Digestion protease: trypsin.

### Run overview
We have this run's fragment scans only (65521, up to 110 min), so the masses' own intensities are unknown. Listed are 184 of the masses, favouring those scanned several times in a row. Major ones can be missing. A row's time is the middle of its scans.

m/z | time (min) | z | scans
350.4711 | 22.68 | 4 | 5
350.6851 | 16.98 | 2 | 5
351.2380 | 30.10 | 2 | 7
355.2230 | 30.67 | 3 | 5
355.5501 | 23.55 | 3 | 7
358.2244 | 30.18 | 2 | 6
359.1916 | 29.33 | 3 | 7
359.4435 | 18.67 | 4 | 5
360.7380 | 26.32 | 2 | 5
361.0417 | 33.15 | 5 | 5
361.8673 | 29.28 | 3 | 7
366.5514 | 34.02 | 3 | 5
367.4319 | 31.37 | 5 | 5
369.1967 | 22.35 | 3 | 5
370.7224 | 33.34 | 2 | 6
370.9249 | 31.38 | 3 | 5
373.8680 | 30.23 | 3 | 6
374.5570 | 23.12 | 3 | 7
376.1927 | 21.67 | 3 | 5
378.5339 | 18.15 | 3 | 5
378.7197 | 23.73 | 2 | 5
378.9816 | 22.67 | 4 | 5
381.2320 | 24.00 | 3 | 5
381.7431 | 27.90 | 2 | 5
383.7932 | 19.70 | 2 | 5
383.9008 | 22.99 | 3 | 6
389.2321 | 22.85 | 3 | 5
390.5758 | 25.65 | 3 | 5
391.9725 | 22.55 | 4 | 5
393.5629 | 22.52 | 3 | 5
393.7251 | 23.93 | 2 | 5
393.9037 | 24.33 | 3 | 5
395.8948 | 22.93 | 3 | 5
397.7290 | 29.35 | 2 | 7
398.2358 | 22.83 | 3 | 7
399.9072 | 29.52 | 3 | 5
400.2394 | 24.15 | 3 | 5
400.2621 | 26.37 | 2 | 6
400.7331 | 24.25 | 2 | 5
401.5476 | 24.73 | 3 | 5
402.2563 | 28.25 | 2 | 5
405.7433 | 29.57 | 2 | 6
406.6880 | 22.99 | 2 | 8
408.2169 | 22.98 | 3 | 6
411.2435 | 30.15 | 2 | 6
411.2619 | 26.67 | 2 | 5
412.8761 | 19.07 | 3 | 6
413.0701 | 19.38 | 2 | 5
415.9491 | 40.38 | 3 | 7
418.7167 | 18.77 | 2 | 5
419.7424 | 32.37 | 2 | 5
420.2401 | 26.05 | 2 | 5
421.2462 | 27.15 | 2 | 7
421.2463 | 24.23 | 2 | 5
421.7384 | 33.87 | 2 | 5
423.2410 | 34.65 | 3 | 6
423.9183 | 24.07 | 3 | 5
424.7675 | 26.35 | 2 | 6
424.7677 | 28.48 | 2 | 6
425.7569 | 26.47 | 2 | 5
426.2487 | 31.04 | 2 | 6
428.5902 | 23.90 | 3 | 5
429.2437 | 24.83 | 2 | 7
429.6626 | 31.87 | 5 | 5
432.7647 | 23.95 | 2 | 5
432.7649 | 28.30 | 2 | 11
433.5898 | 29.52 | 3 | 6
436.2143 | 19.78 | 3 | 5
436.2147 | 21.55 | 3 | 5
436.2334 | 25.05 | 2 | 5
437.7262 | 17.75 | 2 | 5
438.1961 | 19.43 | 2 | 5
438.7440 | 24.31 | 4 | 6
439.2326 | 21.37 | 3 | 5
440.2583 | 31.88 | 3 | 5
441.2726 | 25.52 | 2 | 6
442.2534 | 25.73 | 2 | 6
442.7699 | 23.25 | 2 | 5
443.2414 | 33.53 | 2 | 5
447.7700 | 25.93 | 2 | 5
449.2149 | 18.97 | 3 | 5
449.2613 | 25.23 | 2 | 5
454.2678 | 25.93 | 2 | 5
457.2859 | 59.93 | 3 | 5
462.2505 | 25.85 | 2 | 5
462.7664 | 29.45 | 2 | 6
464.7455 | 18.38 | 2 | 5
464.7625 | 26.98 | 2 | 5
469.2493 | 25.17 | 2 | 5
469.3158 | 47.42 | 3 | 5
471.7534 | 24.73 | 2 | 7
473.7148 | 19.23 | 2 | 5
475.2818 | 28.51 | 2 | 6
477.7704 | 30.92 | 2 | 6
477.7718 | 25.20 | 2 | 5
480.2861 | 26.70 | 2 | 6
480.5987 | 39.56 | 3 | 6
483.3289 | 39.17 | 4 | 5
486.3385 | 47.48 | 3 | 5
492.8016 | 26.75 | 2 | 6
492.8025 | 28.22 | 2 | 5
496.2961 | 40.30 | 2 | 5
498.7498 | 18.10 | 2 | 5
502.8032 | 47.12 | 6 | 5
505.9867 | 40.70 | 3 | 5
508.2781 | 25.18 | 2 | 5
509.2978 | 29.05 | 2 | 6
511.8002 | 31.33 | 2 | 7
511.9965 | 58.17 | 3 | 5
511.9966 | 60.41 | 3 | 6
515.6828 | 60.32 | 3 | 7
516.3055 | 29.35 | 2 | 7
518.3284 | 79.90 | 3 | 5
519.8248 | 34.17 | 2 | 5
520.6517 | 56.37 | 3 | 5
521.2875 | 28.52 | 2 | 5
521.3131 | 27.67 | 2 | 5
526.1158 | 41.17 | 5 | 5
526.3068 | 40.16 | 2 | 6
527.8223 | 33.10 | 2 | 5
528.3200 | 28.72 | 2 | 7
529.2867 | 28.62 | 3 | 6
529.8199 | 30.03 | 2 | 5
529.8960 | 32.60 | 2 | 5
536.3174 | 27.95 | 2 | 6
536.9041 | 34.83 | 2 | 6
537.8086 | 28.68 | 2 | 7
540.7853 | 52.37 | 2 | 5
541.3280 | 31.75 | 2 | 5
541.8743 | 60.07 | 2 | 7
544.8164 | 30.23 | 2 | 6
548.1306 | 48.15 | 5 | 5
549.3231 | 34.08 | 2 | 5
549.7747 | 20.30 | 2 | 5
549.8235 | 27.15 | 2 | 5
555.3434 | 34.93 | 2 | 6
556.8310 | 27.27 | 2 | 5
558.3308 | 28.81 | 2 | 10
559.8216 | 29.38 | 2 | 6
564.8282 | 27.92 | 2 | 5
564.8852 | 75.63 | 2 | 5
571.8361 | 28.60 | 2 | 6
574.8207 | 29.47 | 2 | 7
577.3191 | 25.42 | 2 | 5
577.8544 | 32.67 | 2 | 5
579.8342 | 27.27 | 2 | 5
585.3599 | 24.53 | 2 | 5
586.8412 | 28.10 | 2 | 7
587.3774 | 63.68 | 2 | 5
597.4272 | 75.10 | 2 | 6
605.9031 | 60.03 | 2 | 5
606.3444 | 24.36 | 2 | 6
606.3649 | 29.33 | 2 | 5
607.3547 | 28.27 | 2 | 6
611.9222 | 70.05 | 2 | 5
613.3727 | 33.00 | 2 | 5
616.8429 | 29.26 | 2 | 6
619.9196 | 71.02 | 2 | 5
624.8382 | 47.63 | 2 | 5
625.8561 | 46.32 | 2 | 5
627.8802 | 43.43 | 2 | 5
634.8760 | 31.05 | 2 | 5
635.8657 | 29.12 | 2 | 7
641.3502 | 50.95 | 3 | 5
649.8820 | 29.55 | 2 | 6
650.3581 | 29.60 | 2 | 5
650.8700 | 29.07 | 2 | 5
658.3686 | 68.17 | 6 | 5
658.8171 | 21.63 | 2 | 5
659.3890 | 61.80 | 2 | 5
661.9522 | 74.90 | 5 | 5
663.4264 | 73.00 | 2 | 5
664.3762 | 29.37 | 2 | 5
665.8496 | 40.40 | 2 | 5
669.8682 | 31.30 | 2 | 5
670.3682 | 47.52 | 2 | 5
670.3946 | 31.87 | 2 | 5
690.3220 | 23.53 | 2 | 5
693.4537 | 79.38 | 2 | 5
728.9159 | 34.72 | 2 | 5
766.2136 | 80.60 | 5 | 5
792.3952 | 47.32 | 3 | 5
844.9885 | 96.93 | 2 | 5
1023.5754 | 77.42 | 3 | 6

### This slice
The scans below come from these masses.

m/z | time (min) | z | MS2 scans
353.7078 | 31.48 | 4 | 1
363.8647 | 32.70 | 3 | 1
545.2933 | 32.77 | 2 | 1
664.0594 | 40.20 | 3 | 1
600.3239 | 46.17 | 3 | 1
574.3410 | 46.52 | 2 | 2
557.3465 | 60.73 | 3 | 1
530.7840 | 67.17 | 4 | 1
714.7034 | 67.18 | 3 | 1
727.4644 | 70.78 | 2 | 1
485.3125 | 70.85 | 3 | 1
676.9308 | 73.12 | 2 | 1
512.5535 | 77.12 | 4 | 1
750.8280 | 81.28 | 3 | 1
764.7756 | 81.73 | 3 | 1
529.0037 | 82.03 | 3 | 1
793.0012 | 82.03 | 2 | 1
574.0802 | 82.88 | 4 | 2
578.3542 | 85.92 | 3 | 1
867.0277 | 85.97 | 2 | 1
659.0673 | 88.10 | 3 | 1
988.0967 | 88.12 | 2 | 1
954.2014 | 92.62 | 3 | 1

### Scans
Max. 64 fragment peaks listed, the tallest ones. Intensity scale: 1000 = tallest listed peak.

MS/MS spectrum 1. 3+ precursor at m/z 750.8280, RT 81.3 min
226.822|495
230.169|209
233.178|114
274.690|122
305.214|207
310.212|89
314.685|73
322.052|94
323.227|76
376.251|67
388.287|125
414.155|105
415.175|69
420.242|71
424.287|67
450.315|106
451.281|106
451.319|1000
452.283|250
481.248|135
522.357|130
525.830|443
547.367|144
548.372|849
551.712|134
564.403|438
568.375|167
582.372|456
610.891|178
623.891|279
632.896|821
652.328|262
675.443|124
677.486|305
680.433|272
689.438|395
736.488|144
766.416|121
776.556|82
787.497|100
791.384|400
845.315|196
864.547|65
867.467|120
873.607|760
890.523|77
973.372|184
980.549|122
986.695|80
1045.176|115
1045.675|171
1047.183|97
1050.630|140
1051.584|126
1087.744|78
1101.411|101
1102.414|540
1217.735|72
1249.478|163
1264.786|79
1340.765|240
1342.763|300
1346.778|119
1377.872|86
Interpreted peaks: 451.32 y_1 +K[TMTpro], 564.40 y_2 +L, 677.49 y_3 +I, 776.56 y_4 +V, 873.61 y_5 +P, 986.70 y_6 +L, 1087.74 y_7 +T, 376.25 b_1 +[TMTpro]-A, 525.83 b_4^2 +K[TMTpro]NQ, 582.37 b_5^2 +I, 1264.79 b_6 +T, 632.90 b_6^2, 1377.87 b_7 +L, 689.44 b_7^2, 787.50 b_9^2 +PV, 623.89 b_6-H2O^2, 680.43 b_7-H2O^2, 310.21 internal-LPV, 305.21 intact tag
Sequence: [TMTpro]-AK[TMTpro]NQITLPVILK[TMTpro]
Confidence in the match: confident, 99%
Probably mixed in: [TMTpro]-FWQTLAK[TMTpro] (2+), giving 522.36 y_2, 736.49 y_4, 766.42 b_3, 864.55 y_5, 867.47 b_4, 980.55 b_5, 1050.63 y_6, 1051.58 b_6

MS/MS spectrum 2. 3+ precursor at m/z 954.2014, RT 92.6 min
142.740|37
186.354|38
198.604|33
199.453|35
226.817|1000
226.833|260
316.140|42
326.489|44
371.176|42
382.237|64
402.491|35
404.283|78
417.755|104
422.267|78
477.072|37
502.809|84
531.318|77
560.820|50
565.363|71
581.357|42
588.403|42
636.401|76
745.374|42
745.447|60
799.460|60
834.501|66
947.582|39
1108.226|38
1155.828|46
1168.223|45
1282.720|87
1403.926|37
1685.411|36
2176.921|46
Interpreted peaks: 565.36 y_2 +NK[TMTpro], 636.40 y_3 +A, 799.46 y_4 +Y, 1282.72 y_9, 404.28 b_1 +[TMTpro]-V, 834.50 b_5, 947.58 b_6 +I, 745.45 b_4-H2O
Sequence: [TMTpro]-VPVYAIGGVEFAAPMAALYANK[TMTpro]
Confidence in the match: probable, 90%

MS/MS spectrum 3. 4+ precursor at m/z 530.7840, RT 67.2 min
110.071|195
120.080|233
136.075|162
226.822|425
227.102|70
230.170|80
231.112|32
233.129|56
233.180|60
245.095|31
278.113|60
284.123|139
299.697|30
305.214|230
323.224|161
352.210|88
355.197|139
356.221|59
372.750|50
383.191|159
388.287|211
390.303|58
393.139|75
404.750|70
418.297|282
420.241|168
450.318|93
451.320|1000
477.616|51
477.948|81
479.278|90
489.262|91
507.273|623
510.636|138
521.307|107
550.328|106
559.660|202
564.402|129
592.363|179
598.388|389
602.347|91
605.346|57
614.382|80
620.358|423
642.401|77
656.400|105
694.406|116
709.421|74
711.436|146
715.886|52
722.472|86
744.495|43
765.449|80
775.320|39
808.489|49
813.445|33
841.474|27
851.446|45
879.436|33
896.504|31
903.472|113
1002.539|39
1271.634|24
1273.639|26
Interpreted peaks: 451.32 y_1 +K[TMTpro], 598.39 y_2 +F, 299.70 y_2^2, 841.47 y_4 +DQ, 420.24 b_1 +[TMTpro]-D, 507.27 b_2 +S, 620.36 b_3 +L, 903.47 b_6 +PEG, 1002.54 b_7 +V, 709.42 y_3-NH3, 489.26 b_2-H2O, 602.35 b_3-H2O, 479.28 a_2, 592.36 a_3, 227.10 internal-PE, 278.11 internal-YN, 284.12 internal-PEG, 383.19 internal-PEGV, 393.14 internal-YND, 120.08 imm F, 136.08 imm Y, 305.21 intact tag
Sequence: [TMTpro]-DSLPEGVYNDQFK[TMTpro]
Confidence in the match: confident, 99%
Probably mixed in: [TMTpro]-IFEANK[TMTpro]PM[Oxidation]LK[TMTpro] (4+), giving 564.40 y_2, 694.41 b_3, 711.44 y_3, 765.45 b_4, 808.49 y_4

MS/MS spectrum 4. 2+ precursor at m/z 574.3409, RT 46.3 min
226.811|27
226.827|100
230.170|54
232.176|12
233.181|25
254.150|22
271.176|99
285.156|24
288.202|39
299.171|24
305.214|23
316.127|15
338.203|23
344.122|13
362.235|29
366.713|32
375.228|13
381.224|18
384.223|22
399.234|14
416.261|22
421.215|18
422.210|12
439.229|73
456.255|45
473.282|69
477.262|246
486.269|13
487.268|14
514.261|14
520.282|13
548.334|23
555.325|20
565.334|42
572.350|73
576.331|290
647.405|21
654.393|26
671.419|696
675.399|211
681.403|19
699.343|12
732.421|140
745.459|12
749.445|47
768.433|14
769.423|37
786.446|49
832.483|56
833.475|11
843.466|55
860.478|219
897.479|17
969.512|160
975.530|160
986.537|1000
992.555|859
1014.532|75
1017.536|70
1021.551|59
Interpreted peaks: 288.20 y_2 +IR, 416.26 y_3 +Q, 473.28 y_4 +G, 572.35 y_5 +V, 671.42 y_6 +V, 786.45 y_7 +D, 362.24 b_1 +[TMTpro]-G, 477.26 b_2 +D, 576.33 b_3 +V, 675.40 b_4 +V, 732.42 b_5 +G, 860.48 b_6 +Q, 271.18 y_2-NH3, 399.23 y_3-NH3, 456.26 y_4-NH3, 555.33 y_5-NH3, 654.39 y_6-NH3, 768.43 y_7-H2O, 769.42 y_7-NH3, 548.33 a_3, 647.41 a_4, 832.48 a_6, 565.33 precursor-H2O^2, 285.16 internal-VGQ, 299.17 internal-GQI, 384.22 internal-VVGQ, 305.21 intact tag
Sequence: [TMTpro]-GDVVGQIR
Confidence in the match: confident, 99%

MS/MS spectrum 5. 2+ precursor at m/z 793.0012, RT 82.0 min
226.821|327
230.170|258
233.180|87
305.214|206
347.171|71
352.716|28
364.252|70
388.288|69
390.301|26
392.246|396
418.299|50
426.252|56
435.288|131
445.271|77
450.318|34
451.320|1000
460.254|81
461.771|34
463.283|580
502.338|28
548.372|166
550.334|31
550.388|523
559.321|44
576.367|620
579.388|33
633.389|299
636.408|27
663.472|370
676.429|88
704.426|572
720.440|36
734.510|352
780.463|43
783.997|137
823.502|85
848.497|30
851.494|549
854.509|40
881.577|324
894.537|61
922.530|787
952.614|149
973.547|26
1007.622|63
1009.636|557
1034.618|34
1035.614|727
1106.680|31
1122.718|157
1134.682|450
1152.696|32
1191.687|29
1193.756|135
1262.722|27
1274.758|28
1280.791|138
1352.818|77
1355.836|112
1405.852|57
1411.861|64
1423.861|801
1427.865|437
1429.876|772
Interpreted peaks: 451.32 y_1 +K[TMTpro], 550.39 y_2 +V, 663.47 y_3 +L, 734.51 y_4 +A, 881.58 y_5 +F, 952.61 y_6 +A, 1009.64 y_7 +G, 1122.72 y_8 +I, 1193.76 y_9 +A, 392.25 b_1 +[TMTpro]-S, 463.28 b_2 +A, 576.37 b_3 +I, 633.39 b_4 +G, 704.43 b_5 +A, 851.49 b_6 +F, 922.53 b_7 +A, 1035.61 b_8 +L, 1134.68 b_9 +V, 445.27 b_2-H2O, 364.25 a_1, 435.29 a_2, 548.37 a_3, 676.43 a_5, 823.50 a_6, 894.54 a_7, 1007.62 a_8, 784.00 precursor-H2O^2, 347.17 internal-GAFA, 305.21 intact tag
Sequence: [TMTpro]-SAIGAFALVK[TMTpro]
Confidence in the match: confident, 99%

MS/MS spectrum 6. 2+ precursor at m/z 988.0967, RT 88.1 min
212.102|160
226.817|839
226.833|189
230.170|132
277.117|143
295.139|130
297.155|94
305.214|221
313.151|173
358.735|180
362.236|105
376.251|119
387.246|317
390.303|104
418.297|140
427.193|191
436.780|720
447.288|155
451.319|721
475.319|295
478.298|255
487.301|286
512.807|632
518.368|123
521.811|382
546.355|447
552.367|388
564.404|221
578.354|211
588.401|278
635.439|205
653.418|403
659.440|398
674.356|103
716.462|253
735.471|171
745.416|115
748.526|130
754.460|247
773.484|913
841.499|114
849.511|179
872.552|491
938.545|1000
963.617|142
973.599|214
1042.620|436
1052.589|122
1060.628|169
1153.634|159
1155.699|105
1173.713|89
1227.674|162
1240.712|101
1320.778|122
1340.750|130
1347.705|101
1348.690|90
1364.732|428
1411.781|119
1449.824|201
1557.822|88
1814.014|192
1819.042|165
Interpreted peaks: 451.32 y_1 +K[TMTpro], 564.40 y_2 +L, 635.44 y_3 +A, 748.53 y_4 +L, 963.62 y_6 +SQ, 1240.71 y_8 +NY, 362.24 b_1 +[TMTpro]-G, 475.32 b_2 +L, 588.40 b_3 +L, 735.47 b_4 +F, 849.51 b_5 +N, 1227.67 b_8 +YSQ, 1340.75 b_9 +L, 1411.78 b_10 +A, 305.21 intact tag
Sequence: [TMTpro]-GLLFNYSQLALK[TMTpro]
Confidence in the match: confident, 99%

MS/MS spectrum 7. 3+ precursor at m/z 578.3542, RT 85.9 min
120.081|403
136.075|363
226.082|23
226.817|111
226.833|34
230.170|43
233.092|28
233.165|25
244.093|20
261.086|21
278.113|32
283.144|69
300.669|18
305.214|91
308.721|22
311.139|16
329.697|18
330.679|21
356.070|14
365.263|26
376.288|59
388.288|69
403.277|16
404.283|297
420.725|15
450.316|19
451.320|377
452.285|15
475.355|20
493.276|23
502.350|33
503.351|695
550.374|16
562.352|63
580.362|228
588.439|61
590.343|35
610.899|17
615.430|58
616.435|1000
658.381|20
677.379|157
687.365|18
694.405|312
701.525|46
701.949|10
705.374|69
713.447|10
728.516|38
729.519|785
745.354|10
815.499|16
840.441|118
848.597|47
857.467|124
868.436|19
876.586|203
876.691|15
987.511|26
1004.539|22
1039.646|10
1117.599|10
Interpreted peaks: 451.32 y_1 +K[TMTpro], 580.36 y_2 +E, 694.41 y_3 +N, 857.47 y_4 +Y, 1004.54 y_5 +F, 404.28 b_1 +[TMTpro]-V, 503.35 b_2 +V, 616.44 b_3 +I, 729.52 b_4 +L, 876.59 b_5 +F, 1039.65 b_6 +Y, 562.35 y_2-H2O, 677.38 y_3-NH3, 840.44 y_4-NH3, 420.73 y_4-NH3^2, 987.51 y_5-NH3, 376.29 a_1, 475.36 a_2, 588.44 a_3, 701.53 a_4, 848.60 a_5, 226.08 internal-NE-H2O, 244.09 internal-NE, 278.11 internal-YN, 283.14 internal-FY-CO, 311.14 internal-FY, 120.08 imm F, 136.08 imm Y, 305.21 intact tag
Sequence: [TMTpro]-VVILFYNEK[TMTpro]
Confidence in the match: confident, 99%

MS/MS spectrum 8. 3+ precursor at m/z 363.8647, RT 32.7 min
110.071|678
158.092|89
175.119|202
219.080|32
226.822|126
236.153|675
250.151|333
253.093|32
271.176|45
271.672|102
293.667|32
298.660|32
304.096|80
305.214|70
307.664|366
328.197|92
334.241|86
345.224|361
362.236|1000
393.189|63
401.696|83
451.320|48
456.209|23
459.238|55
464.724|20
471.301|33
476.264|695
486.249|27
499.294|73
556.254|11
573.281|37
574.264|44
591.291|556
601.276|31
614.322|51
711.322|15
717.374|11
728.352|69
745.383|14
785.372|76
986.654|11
Interpreted peaks: 175.12 y_1 +R, 345.22 y_3 +GL, 476.26 y_4 +M, 591.29 y_5 +D, 728.35 y_6 +H, 362.24 b_1 +[TMTpro]-G, 499.29 b_2 +H, 250.15 b_2^2, 614.32 b_3 +D, 307.66 b_3^2, 401.70 b_5^2 +MG, 158.09 y_1-NH3, 271.18 y_2-NH3, 328.20 y_3-NH3, 459.24 y_4-NH3, 573.28 y_5-H2O, 574.26 y_5-NH3, 711.32 y_6-NH3, 298.66 b_3-H2O^2, 334.24 a_1, 471.30 a_2, 253.09 internal-HD, 304.10 internal-DMG, 110.07 imm H, 305.21 intact tag
Sequence: [TMTpro]-GHDMGLR
Confidence in the match: confident, 99%

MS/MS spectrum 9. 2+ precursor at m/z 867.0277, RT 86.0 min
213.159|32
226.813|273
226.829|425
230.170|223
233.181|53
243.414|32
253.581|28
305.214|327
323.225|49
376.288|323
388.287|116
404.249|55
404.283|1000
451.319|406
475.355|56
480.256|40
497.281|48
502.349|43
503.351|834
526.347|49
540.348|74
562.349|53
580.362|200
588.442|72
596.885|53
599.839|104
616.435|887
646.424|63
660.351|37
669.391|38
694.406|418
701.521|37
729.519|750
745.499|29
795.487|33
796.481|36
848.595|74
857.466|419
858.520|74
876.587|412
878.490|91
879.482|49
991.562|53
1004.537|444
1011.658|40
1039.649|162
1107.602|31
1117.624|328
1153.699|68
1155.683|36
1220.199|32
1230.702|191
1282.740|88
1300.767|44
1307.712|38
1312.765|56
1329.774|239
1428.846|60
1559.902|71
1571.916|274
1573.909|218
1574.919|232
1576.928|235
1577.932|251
Same neutral mass as scan 7, at another charge and at about the same time. The peaks in common include that scan's b_4, b_5, b_6, y_1, y_2, y_3, y_4 and y_5.
Interpreted peaks: 451.32 y_1 +K[TMTpro], 580.36 y_2 +E, 694.41 y_3 +N, 857.47 y_4 +Y, 1004.54 y_5 +F, 1117.62 y_6 +L, 1230.70 y_7 +I, 1329.77 y_8 +V, 404.28 b_1 +[TMTpro]-V, 503.35 b_2 +V, 616.44 b_3 +I, 729.52 b_4 +L, 876.59 b_5 +F, 1039.65 b_6 +Y, 1153.70 b_7 +N, 1282.74 b_8 +E, 562.35 y_2-H2O, 376.29 a_1, 475.36 a_2, 588.44 a_3, 701.52 a_4, 848.60 a_5, 1011.66 a_6, 858.52 precursor-NH3^2, 213.16 internal-VI, 305.21 intact tag
Sequence: [TMTpro]-VVILFYNEK[TMTpro]
Confidence in the match: confident, 99%

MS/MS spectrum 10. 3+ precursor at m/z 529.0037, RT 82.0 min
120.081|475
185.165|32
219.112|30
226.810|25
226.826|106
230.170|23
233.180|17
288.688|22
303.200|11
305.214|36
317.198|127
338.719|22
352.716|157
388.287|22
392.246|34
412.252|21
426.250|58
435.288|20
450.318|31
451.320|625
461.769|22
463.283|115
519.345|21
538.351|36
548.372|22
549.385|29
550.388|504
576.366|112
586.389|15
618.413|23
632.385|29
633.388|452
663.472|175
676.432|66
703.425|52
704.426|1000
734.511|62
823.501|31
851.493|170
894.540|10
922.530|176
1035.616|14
The same neutral mass as scan 5, at another charge and at about the same time. Shared peaks include that scan's b_5, b_6, b_7, b_8, y_1, y_2, y_3 and y_4.
Interpreted peaks: 451.32 y_1 +K[TMTpro], 550.39 y_2 +V, 663.47 y_3 +L, 734.51 y_4 +A, 392.25 b_1 +[TMTpro]-S, 463.28 b_2 +A, 576.37 b_3 +I, 633.39 b_4 +G, 704.43 b_5 +A, 851.49 b_6 +F, 922.53 b_7 +A, 1035.62 b_8 +L, 435.29 a_2, 548.37 a_3, 676.43 a_5, 823.50 a_6, 894.54 a_7, 219.11 internal-AF, 120.08 imm F, 305.21 intact tag
Sequence: [TMTpro]-SAIGAFALVK[TMTpro]
Confidence in the match: confident, 99%

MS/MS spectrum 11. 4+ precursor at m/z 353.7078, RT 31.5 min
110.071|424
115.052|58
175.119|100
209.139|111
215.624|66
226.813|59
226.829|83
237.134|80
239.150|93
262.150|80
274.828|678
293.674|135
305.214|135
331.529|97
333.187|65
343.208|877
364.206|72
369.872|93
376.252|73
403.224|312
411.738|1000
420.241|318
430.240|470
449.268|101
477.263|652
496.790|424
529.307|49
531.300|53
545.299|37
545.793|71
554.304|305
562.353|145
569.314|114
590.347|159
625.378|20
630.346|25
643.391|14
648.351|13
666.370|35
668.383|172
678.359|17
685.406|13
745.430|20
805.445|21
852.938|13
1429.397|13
Interpreted peaks: 175.12 y_1 +R, 262.15 y_2 +S, 333.19 y_3 +A, 430.24 y_4 +P, 215.62 y_4^2, 293.67 y_5^2 +R, 685.41 y_6 +V, 343.21 y_6^2, 411.74 y_7^2 +H, 274.83 y_7^3, 496.79 y_9^2 +GL, 331.53 y_9^3, 420.24 b_1 +[TMTpro]-N[Deamidated], 477.26 b_2 +G, 590.35 b_3 +L, 364.21 b_4^2 +H, 569.31 y_5-NH3, 668.38 y_6-NH3, 805.45 y_7-NH3, 403.22 y_7-NH3^2, 449.27 a_2, 562.35 a_3, 209.14 internal-HV-CO, 237.13 internal-HV, 110.07 imm H, 305.21 intact tag
Sequence: [TMTpro]-N[Deamidated]GLHVRPASR
Confidence in the match: confident, 99%

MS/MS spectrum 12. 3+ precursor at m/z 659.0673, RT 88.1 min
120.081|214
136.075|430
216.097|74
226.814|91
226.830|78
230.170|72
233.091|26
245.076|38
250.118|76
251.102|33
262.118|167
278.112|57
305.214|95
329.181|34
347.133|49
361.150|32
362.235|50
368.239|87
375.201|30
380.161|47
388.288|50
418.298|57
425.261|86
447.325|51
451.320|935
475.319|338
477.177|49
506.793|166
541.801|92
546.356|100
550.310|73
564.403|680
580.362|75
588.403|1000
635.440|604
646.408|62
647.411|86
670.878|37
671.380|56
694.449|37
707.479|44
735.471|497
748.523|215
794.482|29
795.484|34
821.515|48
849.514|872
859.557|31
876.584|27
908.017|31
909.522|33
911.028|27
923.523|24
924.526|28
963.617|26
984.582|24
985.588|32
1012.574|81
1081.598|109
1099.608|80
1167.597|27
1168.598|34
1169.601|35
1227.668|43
Same neutral mass as scan 6, at another charge and at about the same time. The peaks in common include scan 6's b_4, b_5, b_8, y_1, y_2, y_3, y_4 and y_6.
Interpreted peaks: 451.32 y_1 +K[TMTpro], 564.40 y_2 +L, 635.44 y_3 +A, 748.52 y_4 +L, 876.58 y_5 +Q, 963.62 y_6 +S, 362.24 b_1 +[TMTpro]-G, 475.32 b_2 +L, 588.40 b_3 +L, 735.47 b_4 +F, 849.51 b_5 +N, 1012.57 b_6 +Y, 1099.61 b_7 +S, 1227.67 b_8 +Q, 859.56 y_5-NH3, 1081.60 b_7-H2O, 447.33 a_2, 707.48 a_4, 821.52 a_5, 984.58 a_6, 216.10 internal-SQ, 233.09 internal-YS-H2O, 250.12 internal-NY-CO, 251.10 internal-YS, 262.12 internal-FN, 278.11 internal-NY, 329.18 internal-SQL, 375.20 internal-LFN, 120.08 imm F, 136.08 imm Y, 305.21 intact tag
Sequence: [TMTpro]-GLLFNYSQLALK[TMTpro]
Confidence in the match: confident, 99%

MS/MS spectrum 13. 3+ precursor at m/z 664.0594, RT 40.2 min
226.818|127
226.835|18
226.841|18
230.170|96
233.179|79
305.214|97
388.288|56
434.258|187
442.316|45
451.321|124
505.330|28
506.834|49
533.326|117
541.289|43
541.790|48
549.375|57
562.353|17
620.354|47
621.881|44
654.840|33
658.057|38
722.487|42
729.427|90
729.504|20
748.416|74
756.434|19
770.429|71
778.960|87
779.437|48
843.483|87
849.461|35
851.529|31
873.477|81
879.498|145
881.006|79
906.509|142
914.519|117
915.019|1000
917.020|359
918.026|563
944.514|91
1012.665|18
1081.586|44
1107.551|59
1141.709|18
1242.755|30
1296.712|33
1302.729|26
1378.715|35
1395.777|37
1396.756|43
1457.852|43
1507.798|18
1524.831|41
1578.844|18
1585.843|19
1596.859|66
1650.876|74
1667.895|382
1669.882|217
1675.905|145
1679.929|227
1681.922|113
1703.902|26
Interpreted peaks: 451.32 y_1 +K[TMTpro], 442.32 y_2^2 +K[TMTpro], 1012.67 y_3 +E, 506.83 y_3^2, 1141.71 y_4 +E, 1242.76 y_5 +T, 621.88 y_5^2, 1457.85 y_7 +SQ, 729.43 y_7^2, 778.96 y_8^2 +V, 434.26 b_1 +[TMTpro]-E, 533.33 b_2 +V, 620.35 b_3 +S, 748.42 b_4 +Q, 849.46 b_5 +T, 1107.55 b_7 +EE, 770.43 b_8^2 +K[TMTpro], 562.35 y_4-H2O^2, 505.33 a_2, 658.06 precursor-H2O^3, 305.21 intact tag
Sequence: [TMTpro]-EVSQTEEK[TMTpro]K[TMTpro]
Confidence in the match: confident, 99%

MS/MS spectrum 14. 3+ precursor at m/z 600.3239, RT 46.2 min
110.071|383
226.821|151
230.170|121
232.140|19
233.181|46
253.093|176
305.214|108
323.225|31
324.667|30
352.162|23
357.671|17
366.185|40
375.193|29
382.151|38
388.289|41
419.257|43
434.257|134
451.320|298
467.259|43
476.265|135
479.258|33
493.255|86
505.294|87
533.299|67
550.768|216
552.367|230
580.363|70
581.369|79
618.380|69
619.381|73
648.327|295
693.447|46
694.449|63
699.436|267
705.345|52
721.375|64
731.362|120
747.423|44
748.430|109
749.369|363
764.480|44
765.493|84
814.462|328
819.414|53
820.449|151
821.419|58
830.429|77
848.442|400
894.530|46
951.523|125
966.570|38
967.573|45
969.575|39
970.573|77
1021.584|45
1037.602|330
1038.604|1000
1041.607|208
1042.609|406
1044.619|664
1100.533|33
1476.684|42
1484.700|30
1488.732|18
Interpreted peaks: 451.32 y_1 +K[TMTpro], 552.37 y_2 +T, 699.44 y_3 +F, 814.46 y_4 +D, 951.52 y_5 +H, 476.27 y_5^2, 419.26 b_1 +[TMTpro]-N, 533.30 b_2 +N, 648.33 b_3 +D, 749.37 b_4 +T, 848.44 b_5 +V, 493.26 b_6^2 +H, 1100.53 b_7 +D, 550.77 b_7^2, 467.26 y_5-H2O^2, 731.36 b_4-H2O, 830.43 b_5-H2O, 721.38 a_4, 820.45 a_5, 253.09 internal-HD, 352.16 internal-VHD, 110.07 imm H, 305.21 intact tag
Sequence: [TMTpro]-NNDTVHDFTK[TMTpro]
Confidence in the match: confident, 99%

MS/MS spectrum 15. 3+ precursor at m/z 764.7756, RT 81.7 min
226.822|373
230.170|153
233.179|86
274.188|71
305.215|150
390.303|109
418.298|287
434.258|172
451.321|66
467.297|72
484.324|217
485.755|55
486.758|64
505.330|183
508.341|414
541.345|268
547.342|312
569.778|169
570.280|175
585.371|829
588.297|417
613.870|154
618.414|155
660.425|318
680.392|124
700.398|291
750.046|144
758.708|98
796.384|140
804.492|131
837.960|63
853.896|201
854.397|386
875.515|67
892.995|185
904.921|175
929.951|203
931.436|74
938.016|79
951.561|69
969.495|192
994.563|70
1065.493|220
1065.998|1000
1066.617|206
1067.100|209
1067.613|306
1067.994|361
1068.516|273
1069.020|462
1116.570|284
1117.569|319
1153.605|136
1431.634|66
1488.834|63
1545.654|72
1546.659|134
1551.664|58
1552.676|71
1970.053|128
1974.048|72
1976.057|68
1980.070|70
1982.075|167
Interpreted peaks: 451.32 y_1 +K[TMTpro], 508.34 y_2 +G, 680.39 y_4 +GD, 613.87 y_6^2 +K[TMTpro]N, 1488.83 y_8 +FD, 837.96 y_9^2 +W, 938.02 y_11^2 +SL, 418.30 b_1 +[TMTpro]-L, 505.33 b_2 +S, 618.41 b_3 +L, 804.49 b_4 +W, 951.56 b_5 +F, 893.00 b_10^2, 390.30 a_1, 305.22 intact tag
Sequence: [TMTpro]-LSLWFDK[TMTpro]NGDGK[TMTpro]
Confidence in the match: confident, 99%

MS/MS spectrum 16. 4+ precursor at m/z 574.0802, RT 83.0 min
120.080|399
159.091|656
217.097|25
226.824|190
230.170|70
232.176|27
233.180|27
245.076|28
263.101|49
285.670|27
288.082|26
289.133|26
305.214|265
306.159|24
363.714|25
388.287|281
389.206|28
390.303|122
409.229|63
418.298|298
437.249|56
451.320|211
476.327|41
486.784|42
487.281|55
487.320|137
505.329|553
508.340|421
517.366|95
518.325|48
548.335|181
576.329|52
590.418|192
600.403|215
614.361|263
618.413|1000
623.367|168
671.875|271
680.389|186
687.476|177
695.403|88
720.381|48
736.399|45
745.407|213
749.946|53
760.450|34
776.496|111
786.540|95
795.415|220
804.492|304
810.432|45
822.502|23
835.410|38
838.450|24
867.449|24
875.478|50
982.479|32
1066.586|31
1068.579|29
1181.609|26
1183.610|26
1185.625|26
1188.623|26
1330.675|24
Against scan 15, this peptide measures about 0.99 Da heavier. Recurring here: that scan's b_1, b_2, b_3, b_4, y_1, y_2 and y_4. Moved by the same mass, divided by the ion's charge: scan 15's y_6^2 to 614.36, y_9^2 to 838.45.
Interpreted peaks: 451.32 y_1 +K[TMTpro], 508.34 y_2 +G, 623.37 y_3 +D, 680.39 y_4 +G, 795.42 y_5 +N[Deamidated], 614.36 y_6^2 +K[TMTpro], 671.88 y_7^2 +D, 745.41 y_8^2 +F, 838.45 y_9^2 +W, 418.30 b_1 +[TMTpro]-L, 505.33 b_2 +S, 618.41 b_3 +L, 804.49 b_4 +W, 1066.59 b_6 +FD, 749.95 b_7^2 +K[TMTpro], 389.21 y_5-H2O^2, 736.40 y_8-H2O^2, 487.32 b_2-H2O, 600.40 b_3-H2O, 390.30 a_1, 590.42 a_3, 776.50 a_4, 263.10 internal-FD, 288.08 internal-N[Deamidated]GD, 548.34 internal-DK[TMTpro], 695.40 internal-FDK[TMTpro], 720.38 internal-DK[TMTpro]N[Deamidated]G, 810.43 internal-FDK[TMTpro]N[Deamidated], 120.08 imm F, 159.09 imm W, 305.21 intact tag
Sequence: [TMTpro]-LSLWFDK[TMTpro]N[Deamidated]GDGK[TMTpro]
Confidence in the match: confident, 99%

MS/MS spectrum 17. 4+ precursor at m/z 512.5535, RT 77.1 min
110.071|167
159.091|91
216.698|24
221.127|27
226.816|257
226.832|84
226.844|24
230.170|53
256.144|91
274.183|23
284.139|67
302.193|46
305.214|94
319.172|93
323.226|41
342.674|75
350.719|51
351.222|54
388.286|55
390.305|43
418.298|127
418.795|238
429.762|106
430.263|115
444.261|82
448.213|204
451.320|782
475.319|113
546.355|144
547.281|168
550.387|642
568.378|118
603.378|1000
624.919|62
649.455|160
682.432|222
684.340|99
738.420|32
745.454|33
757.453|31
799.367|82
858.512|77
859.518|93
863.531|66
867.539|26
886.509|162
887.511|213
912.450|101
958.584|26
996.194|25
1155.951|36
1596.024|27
Interpreted peaks: 319.17 y_3 +GSR, 448.21 y_4 +E, 547.28 y_5 +V, 684.34 y_6 +H, 342.67 y_6^2, 799.37 y_7 +D, 912.45 y_8 +L, 418.80 b_2^2 +[TMTpro]-VK[TMTpro], 568.38 b_4^2 +WI, 624.92 b_5^2 +L, 682.43 b_6^2 +D, 110.07 imm H, 159.09 imm W, 305.21 intact tag
Sequence: [TMTpro]-VK[TMTpro]WILDHVEGSR
Confidence in the match: confident, 99%
Probably mixed in: [TMTpro]-IGAGPWVVK[TMTpro] (3+), giving 451.32 y_1, 475.32 b_2, 546.36 b_3, 550.39 y_2, 603.38 b_4, 649.46 y_3, 886.51 b_6

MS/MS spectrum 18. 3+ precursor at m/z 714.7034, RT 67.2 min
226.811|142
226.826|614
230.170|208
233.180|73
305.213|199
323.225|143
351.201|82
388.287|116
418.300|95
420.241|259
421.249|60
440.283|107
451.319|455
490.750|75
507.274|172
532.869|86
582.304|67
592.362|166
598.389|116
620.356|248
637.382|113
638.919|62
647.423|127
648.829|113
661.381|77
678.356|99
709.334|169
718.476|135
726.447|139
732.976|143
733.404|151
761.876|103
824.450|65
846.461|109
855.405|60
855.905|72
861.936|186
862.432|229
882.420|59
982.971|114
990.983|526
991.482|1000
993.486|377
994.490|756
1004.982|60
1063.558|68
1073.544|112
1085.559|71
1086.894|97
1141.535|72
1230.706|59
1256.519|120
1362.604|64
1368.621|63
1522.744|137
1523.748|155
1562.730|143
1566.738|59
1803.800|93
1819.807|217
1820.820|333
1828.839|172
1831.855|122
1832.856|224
Compared with scan 3, this peptide measures about 21.98 Da heavier. Shared peaks include that scan's b_1, b_2, b_3, y_1 and y_2.
Interpreted peaks: 451.32 y_1 +K[TMTpro], 598.39 y_2 +F, 726.45 y_3 +Q, 648.83 y_8^2, 1522.74 y_10 +PE, 761.88 y_10^2, 861.94 y_12^2 +SL, 420.24 b_1 +[TMTpro]-D, 507.27 b_2 +S, 620.36 b_3 +L, 592.36 a_3, 305.21 intact tag, 862.43 y_12^2 iso1, 1523.75 y_10 iso1
Sequence: [TMTpro]-DSLPEGVYNDQFK[TMTpro] with a sodium ion in place of a proton (+21.982 Da) (unlocalised)
Confidence in the match: probable, 90%

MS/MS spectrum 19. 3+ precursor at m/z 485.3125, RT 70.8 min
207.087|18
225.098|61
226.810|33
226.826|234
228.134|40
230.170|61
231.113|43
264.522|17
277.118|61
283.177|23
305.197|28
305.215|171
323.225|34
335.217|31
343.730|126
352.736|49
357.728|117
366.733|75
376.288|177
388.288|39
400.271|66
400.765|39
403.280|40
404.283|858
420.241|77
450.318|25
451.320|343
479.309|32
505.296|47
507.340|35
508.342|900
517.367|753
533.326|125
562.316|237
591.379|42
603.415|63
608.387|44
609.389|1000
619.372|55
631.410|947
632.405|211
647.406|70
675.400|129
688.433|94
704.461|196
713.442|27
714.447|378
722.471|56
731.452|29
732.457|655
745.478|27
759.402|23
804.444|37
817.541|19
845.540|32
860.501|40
Interpreted peaks: 451.32 y_1 +K[TMTpro], 508.34 y_2 +G, 609.39 y_3 +T, 305.20 y_3^2, 722.47 y_4 +L, 404.28 b_1 +[TMTpro]-V, 517.37 b_2 +L, 631.41 b_3 +N, 732.46 b_4 +T, 845.54 b_5 +L, 591.38 y_3-H2O, 704.46 y_4-H2O, 352.74 y_4-H2O^2, 714.45 b_4-H2O, 376.29 a_1, 603.42 a_3, 817.54 a_5, 479.31 precursor-H2O^3, 228.13 internal-LN, 305.22 intact tag
Sequence: [TMTpro]-VLNTLTGK[TMTpro]
Confidence in the match: confident, 99%

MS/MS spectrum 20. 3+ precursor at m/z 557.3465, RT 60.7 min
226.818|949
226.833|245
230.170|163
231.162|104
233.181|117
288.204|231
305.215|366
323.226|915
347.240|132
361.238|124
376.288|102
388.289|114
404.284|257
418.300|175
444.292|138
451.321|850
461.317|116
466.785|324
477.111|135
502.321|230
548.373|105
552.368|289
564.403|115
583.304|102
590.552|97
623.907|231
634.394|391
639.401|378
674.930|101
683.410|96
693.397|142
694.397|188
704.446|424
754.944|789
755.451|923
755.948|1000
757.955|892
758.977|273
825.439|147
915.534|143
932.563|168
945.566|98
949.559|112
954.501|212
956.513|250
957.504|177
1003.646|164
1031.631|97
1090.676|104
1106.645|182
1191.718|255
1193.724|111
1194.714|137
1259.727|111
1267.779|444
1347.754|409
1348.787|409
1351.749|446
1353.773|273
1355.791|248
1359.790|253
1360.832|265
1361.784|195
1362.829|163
Interpreted peaks: 451.32 y_1 +K[TMTpro], 552.37 y_2 +T, 639.40 y_3 +S, 949.56 y_6 +PNV, 461.32 b_1 +[TMTpro]-R, 231.16 b_1^2, 361.24 b_3^2 +LF, 932.56 b_5 +PN, 466.79 b_5^2, 1031.63 b_6 +V, 1191.72 y_8-H2O, 704.45 b_3-NH3, 915.53 b_5-NH3, 305.22 intact tag
Sequence: [TMTpro]-RLFPNVSTK[TMTpro]
Confidence in the match: confident, 99%

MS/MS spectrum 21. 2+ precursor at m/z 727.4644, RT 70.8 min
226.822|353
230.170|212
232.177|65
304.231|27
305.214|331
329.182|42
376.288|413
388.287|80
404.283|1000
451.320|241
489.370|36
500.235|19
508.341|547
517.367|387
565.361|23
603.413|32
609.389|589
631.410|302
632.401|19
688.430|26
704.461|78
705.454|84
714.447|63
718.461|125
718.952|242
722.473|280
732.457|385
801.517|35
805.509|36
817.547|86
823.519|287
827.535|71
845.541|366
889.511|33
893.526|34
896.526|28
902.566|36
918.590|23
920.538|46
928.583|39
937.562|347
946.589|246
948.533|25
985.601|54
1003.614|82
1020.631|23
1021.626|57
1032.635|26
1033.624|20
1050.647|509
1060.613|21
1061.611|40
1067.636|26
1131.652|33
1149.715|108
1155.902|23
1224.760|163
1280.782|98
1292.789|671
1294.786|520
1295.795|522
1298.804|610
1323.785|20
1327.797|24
Same neutral mass as scan 19, at another charge and at about the same time. Recurring here: that scan's b_2, b_3, b_4, b_5, y_1, y_2, y_3 and y_4.
Interpreted peaks: 451.32 y_1 +K[TMTpro], 508.34 y_2 +G, 609.39 y_3 +T, 722.47 y_4 +L, 823.52 y_5 +T, 937.56 y_6 +N, 1050.65 y_7 +L, 404.28 b_1 +[TMTpro]-V, 517.37 b_2 +L, 631.41 b_3 +N, 732.46 b_4 +T, 845.54 b_5 +L, 946.59 b_6 +T, 1003.61 b_7 +G, 704.46 y_4-H2O, 805.51 y_5-H2O, 920.54 y_6-NH3, 1032.64 y_7-H2O, 1033.62 y_7-NH3, 714.45 b_4-H2O, 827.54 b_5-H2O, 928.58 b_6-H2O, 985.60 b_7-H2O, 376.29 a_1, 489.37 a_2, 603.41 a_3, 817.55 a_5, 918.59 a_6, 718.46 precursor-H2O^2, 718.95 precursor-NH3^2, 329.18 internal-LNT, 305.21 intact tag
Sequence: [TMTpro]-VLNTLTGK[TMTpro]
Confidence in the match: confident, 99%

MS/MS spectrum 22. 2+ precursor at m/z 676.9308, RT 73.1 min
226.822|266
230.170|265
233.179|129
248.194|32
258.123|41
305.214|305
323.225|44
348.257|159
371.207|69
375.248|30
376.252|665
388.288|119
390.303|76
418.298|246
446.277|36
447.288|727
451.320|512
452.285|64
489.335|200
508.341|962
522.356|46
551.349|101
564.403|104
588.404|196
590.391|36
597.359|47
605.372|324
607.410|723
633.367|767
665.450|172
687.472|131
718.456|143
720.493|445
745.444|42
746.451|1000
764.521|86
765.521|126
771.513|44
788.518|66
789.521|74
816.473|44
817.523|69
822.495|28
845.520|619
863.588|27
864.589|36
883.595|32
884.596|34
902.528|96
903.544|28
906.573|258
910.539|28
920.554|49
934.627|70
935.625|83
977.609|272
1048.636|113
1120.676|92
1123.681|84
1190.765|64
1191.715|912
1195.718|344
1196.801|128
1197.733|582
Interpreted peaks: 451.32 y_1 +K[TMTpro], 508.34 y_2 +G, 607.41 y_3 +V, 720.49 y_4 +L, 906.57 y_5 +W, 977.61 y_6 +A, 376.25 b_1 +[TMTpro]-A, 447.29 b_2 +A, 633.37 b_3 +W, 746.45 b_4 +L, 845.52 b_5 +V, 348.26 a_1, 605.37 a_3, 718.46 a_4, 817.52 a_5, 258.12 internal-AW, 371.21 internal-AWL, 305.21 intact tag
Sequence: [TMTpro]-AAWLVGK[TMTpro]
Confidence in the match: confident, 99%
Probably mixed in: [TMTpro]-LAVVTIK[TMTpro] (2+), giving 489.34 b_2, 564.40 y_2, 588.40 b_3, 665.45 y_3, 687.47 b_4, 764.52 y_4, 788.52 b_5, 863.59 y_5, 934.63 y_6

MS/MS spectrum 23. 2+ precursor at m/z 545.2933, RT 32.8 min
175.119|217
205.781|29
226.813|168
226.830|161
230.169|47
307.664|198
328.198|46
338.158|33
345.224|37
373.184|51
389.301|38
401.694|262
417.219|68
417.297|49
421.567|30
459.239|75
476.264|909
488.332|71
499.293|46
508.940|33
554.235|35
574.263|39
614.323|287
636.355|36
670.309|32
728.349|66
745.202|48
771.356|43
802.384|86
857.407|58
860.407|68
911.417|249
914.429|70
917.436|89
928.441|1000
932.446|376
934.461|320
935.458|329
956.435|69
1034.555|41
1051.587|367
The same neutral mass as scan 8, at another charge and at about the same time. Shared peaks include that scan's b_2, b_3, b_5^2, y_1, y_3, y_4 and y_6.
Interpreted peaks: 175.12 y_1 +R, 345.22 y_3 +GL, 476.26 y_4 +M, 728.35 y_6 +HD, 499.29 b_2 +[TMTpro]-GH, 614.32 b_3 +D, 373.18 b_4^2 +M, 802.38 b_5 +G, 401.69 b_5^2, 328.20 y_3-NH3, 459.24 y_4-NH3, 574.26 y_5-NH3
Sequence: [TMTpro]-GHDMGLR
Confidence in the match: confident, 99%

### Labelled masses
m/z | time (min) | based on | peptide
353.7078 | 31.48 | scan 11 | [TMTpro]-N[Deamidated]GLHVRPASR
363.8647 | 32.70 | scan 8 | [TMTpro]-GHDMGLR
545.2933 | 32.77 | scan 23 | [TMTpro]-GHDMGLR
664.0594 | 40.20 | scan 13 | [TMTpro]-EVSQTEEK[TMTpro]K[TMTpro]
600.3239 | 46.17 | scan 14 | [TMTpro]-NNDTVHDFTK[TMTpro]
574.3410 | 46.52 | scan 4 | [TMTpro]-GDVVGQIR
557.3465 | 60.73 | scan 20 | [TMTpro]-RLFPNVSTK[TMTpro]
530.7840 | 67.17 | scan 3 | [TMTpro]-DSLPEGVYNDQFK[TMTpro]
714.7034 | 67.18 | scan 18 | [TMTpro]-DSLPEGVYNDQFK[TMTpro] and a sodium ion in place of a proton (+21.982 Da), position not fixed by the fragments
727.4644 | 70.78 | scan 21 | [TMTpro]-VLNTLTGK[TMTpro]
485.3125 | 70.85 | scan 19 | [TMTpro]-VLNTLTGK[TMTpro]
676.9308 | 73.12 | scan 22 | [TMTpro]-AAWLVGK[TMTpro]
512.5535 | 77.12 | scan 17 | [TMTpro]-VK[TMTpro]WILDHVEGSR
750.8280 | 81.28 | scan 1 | [TMTpro]-AK[TMTpro]NQITLPVILK[TMTpro]
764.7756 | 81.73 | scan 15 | [TMTpro]-LSLWFDK[TMTpro]NGDGK[TMTpro]
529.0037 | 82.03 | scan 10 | [TMTpro]-SAIGAFALVK[TMTpro]
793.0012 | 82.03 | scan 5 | [TMTpro]-SAIGAFALVK[TMTpro]
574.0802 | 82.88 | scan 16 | [TMTpro]-LSLWFDK[TMTpro]N[Deamidated]GDGK[TMTpro]
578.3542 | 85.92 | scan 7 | [TMTpro]-VVILFYNEK[TMTpro]
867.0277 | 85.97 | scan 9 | [TMTpro]-VVILFYNEK[TMTpro]
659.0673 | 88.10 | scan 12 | [TMTpro]-GLLFNYSQLALK[TMTpro]
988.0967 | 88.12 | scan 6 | [TMTpro]-GLLFNYSQLALK[TMTpro]
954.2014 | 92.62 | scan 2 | [TMTpro]-VPVYAIGGVEFAAPMAALYANK[TMTpro]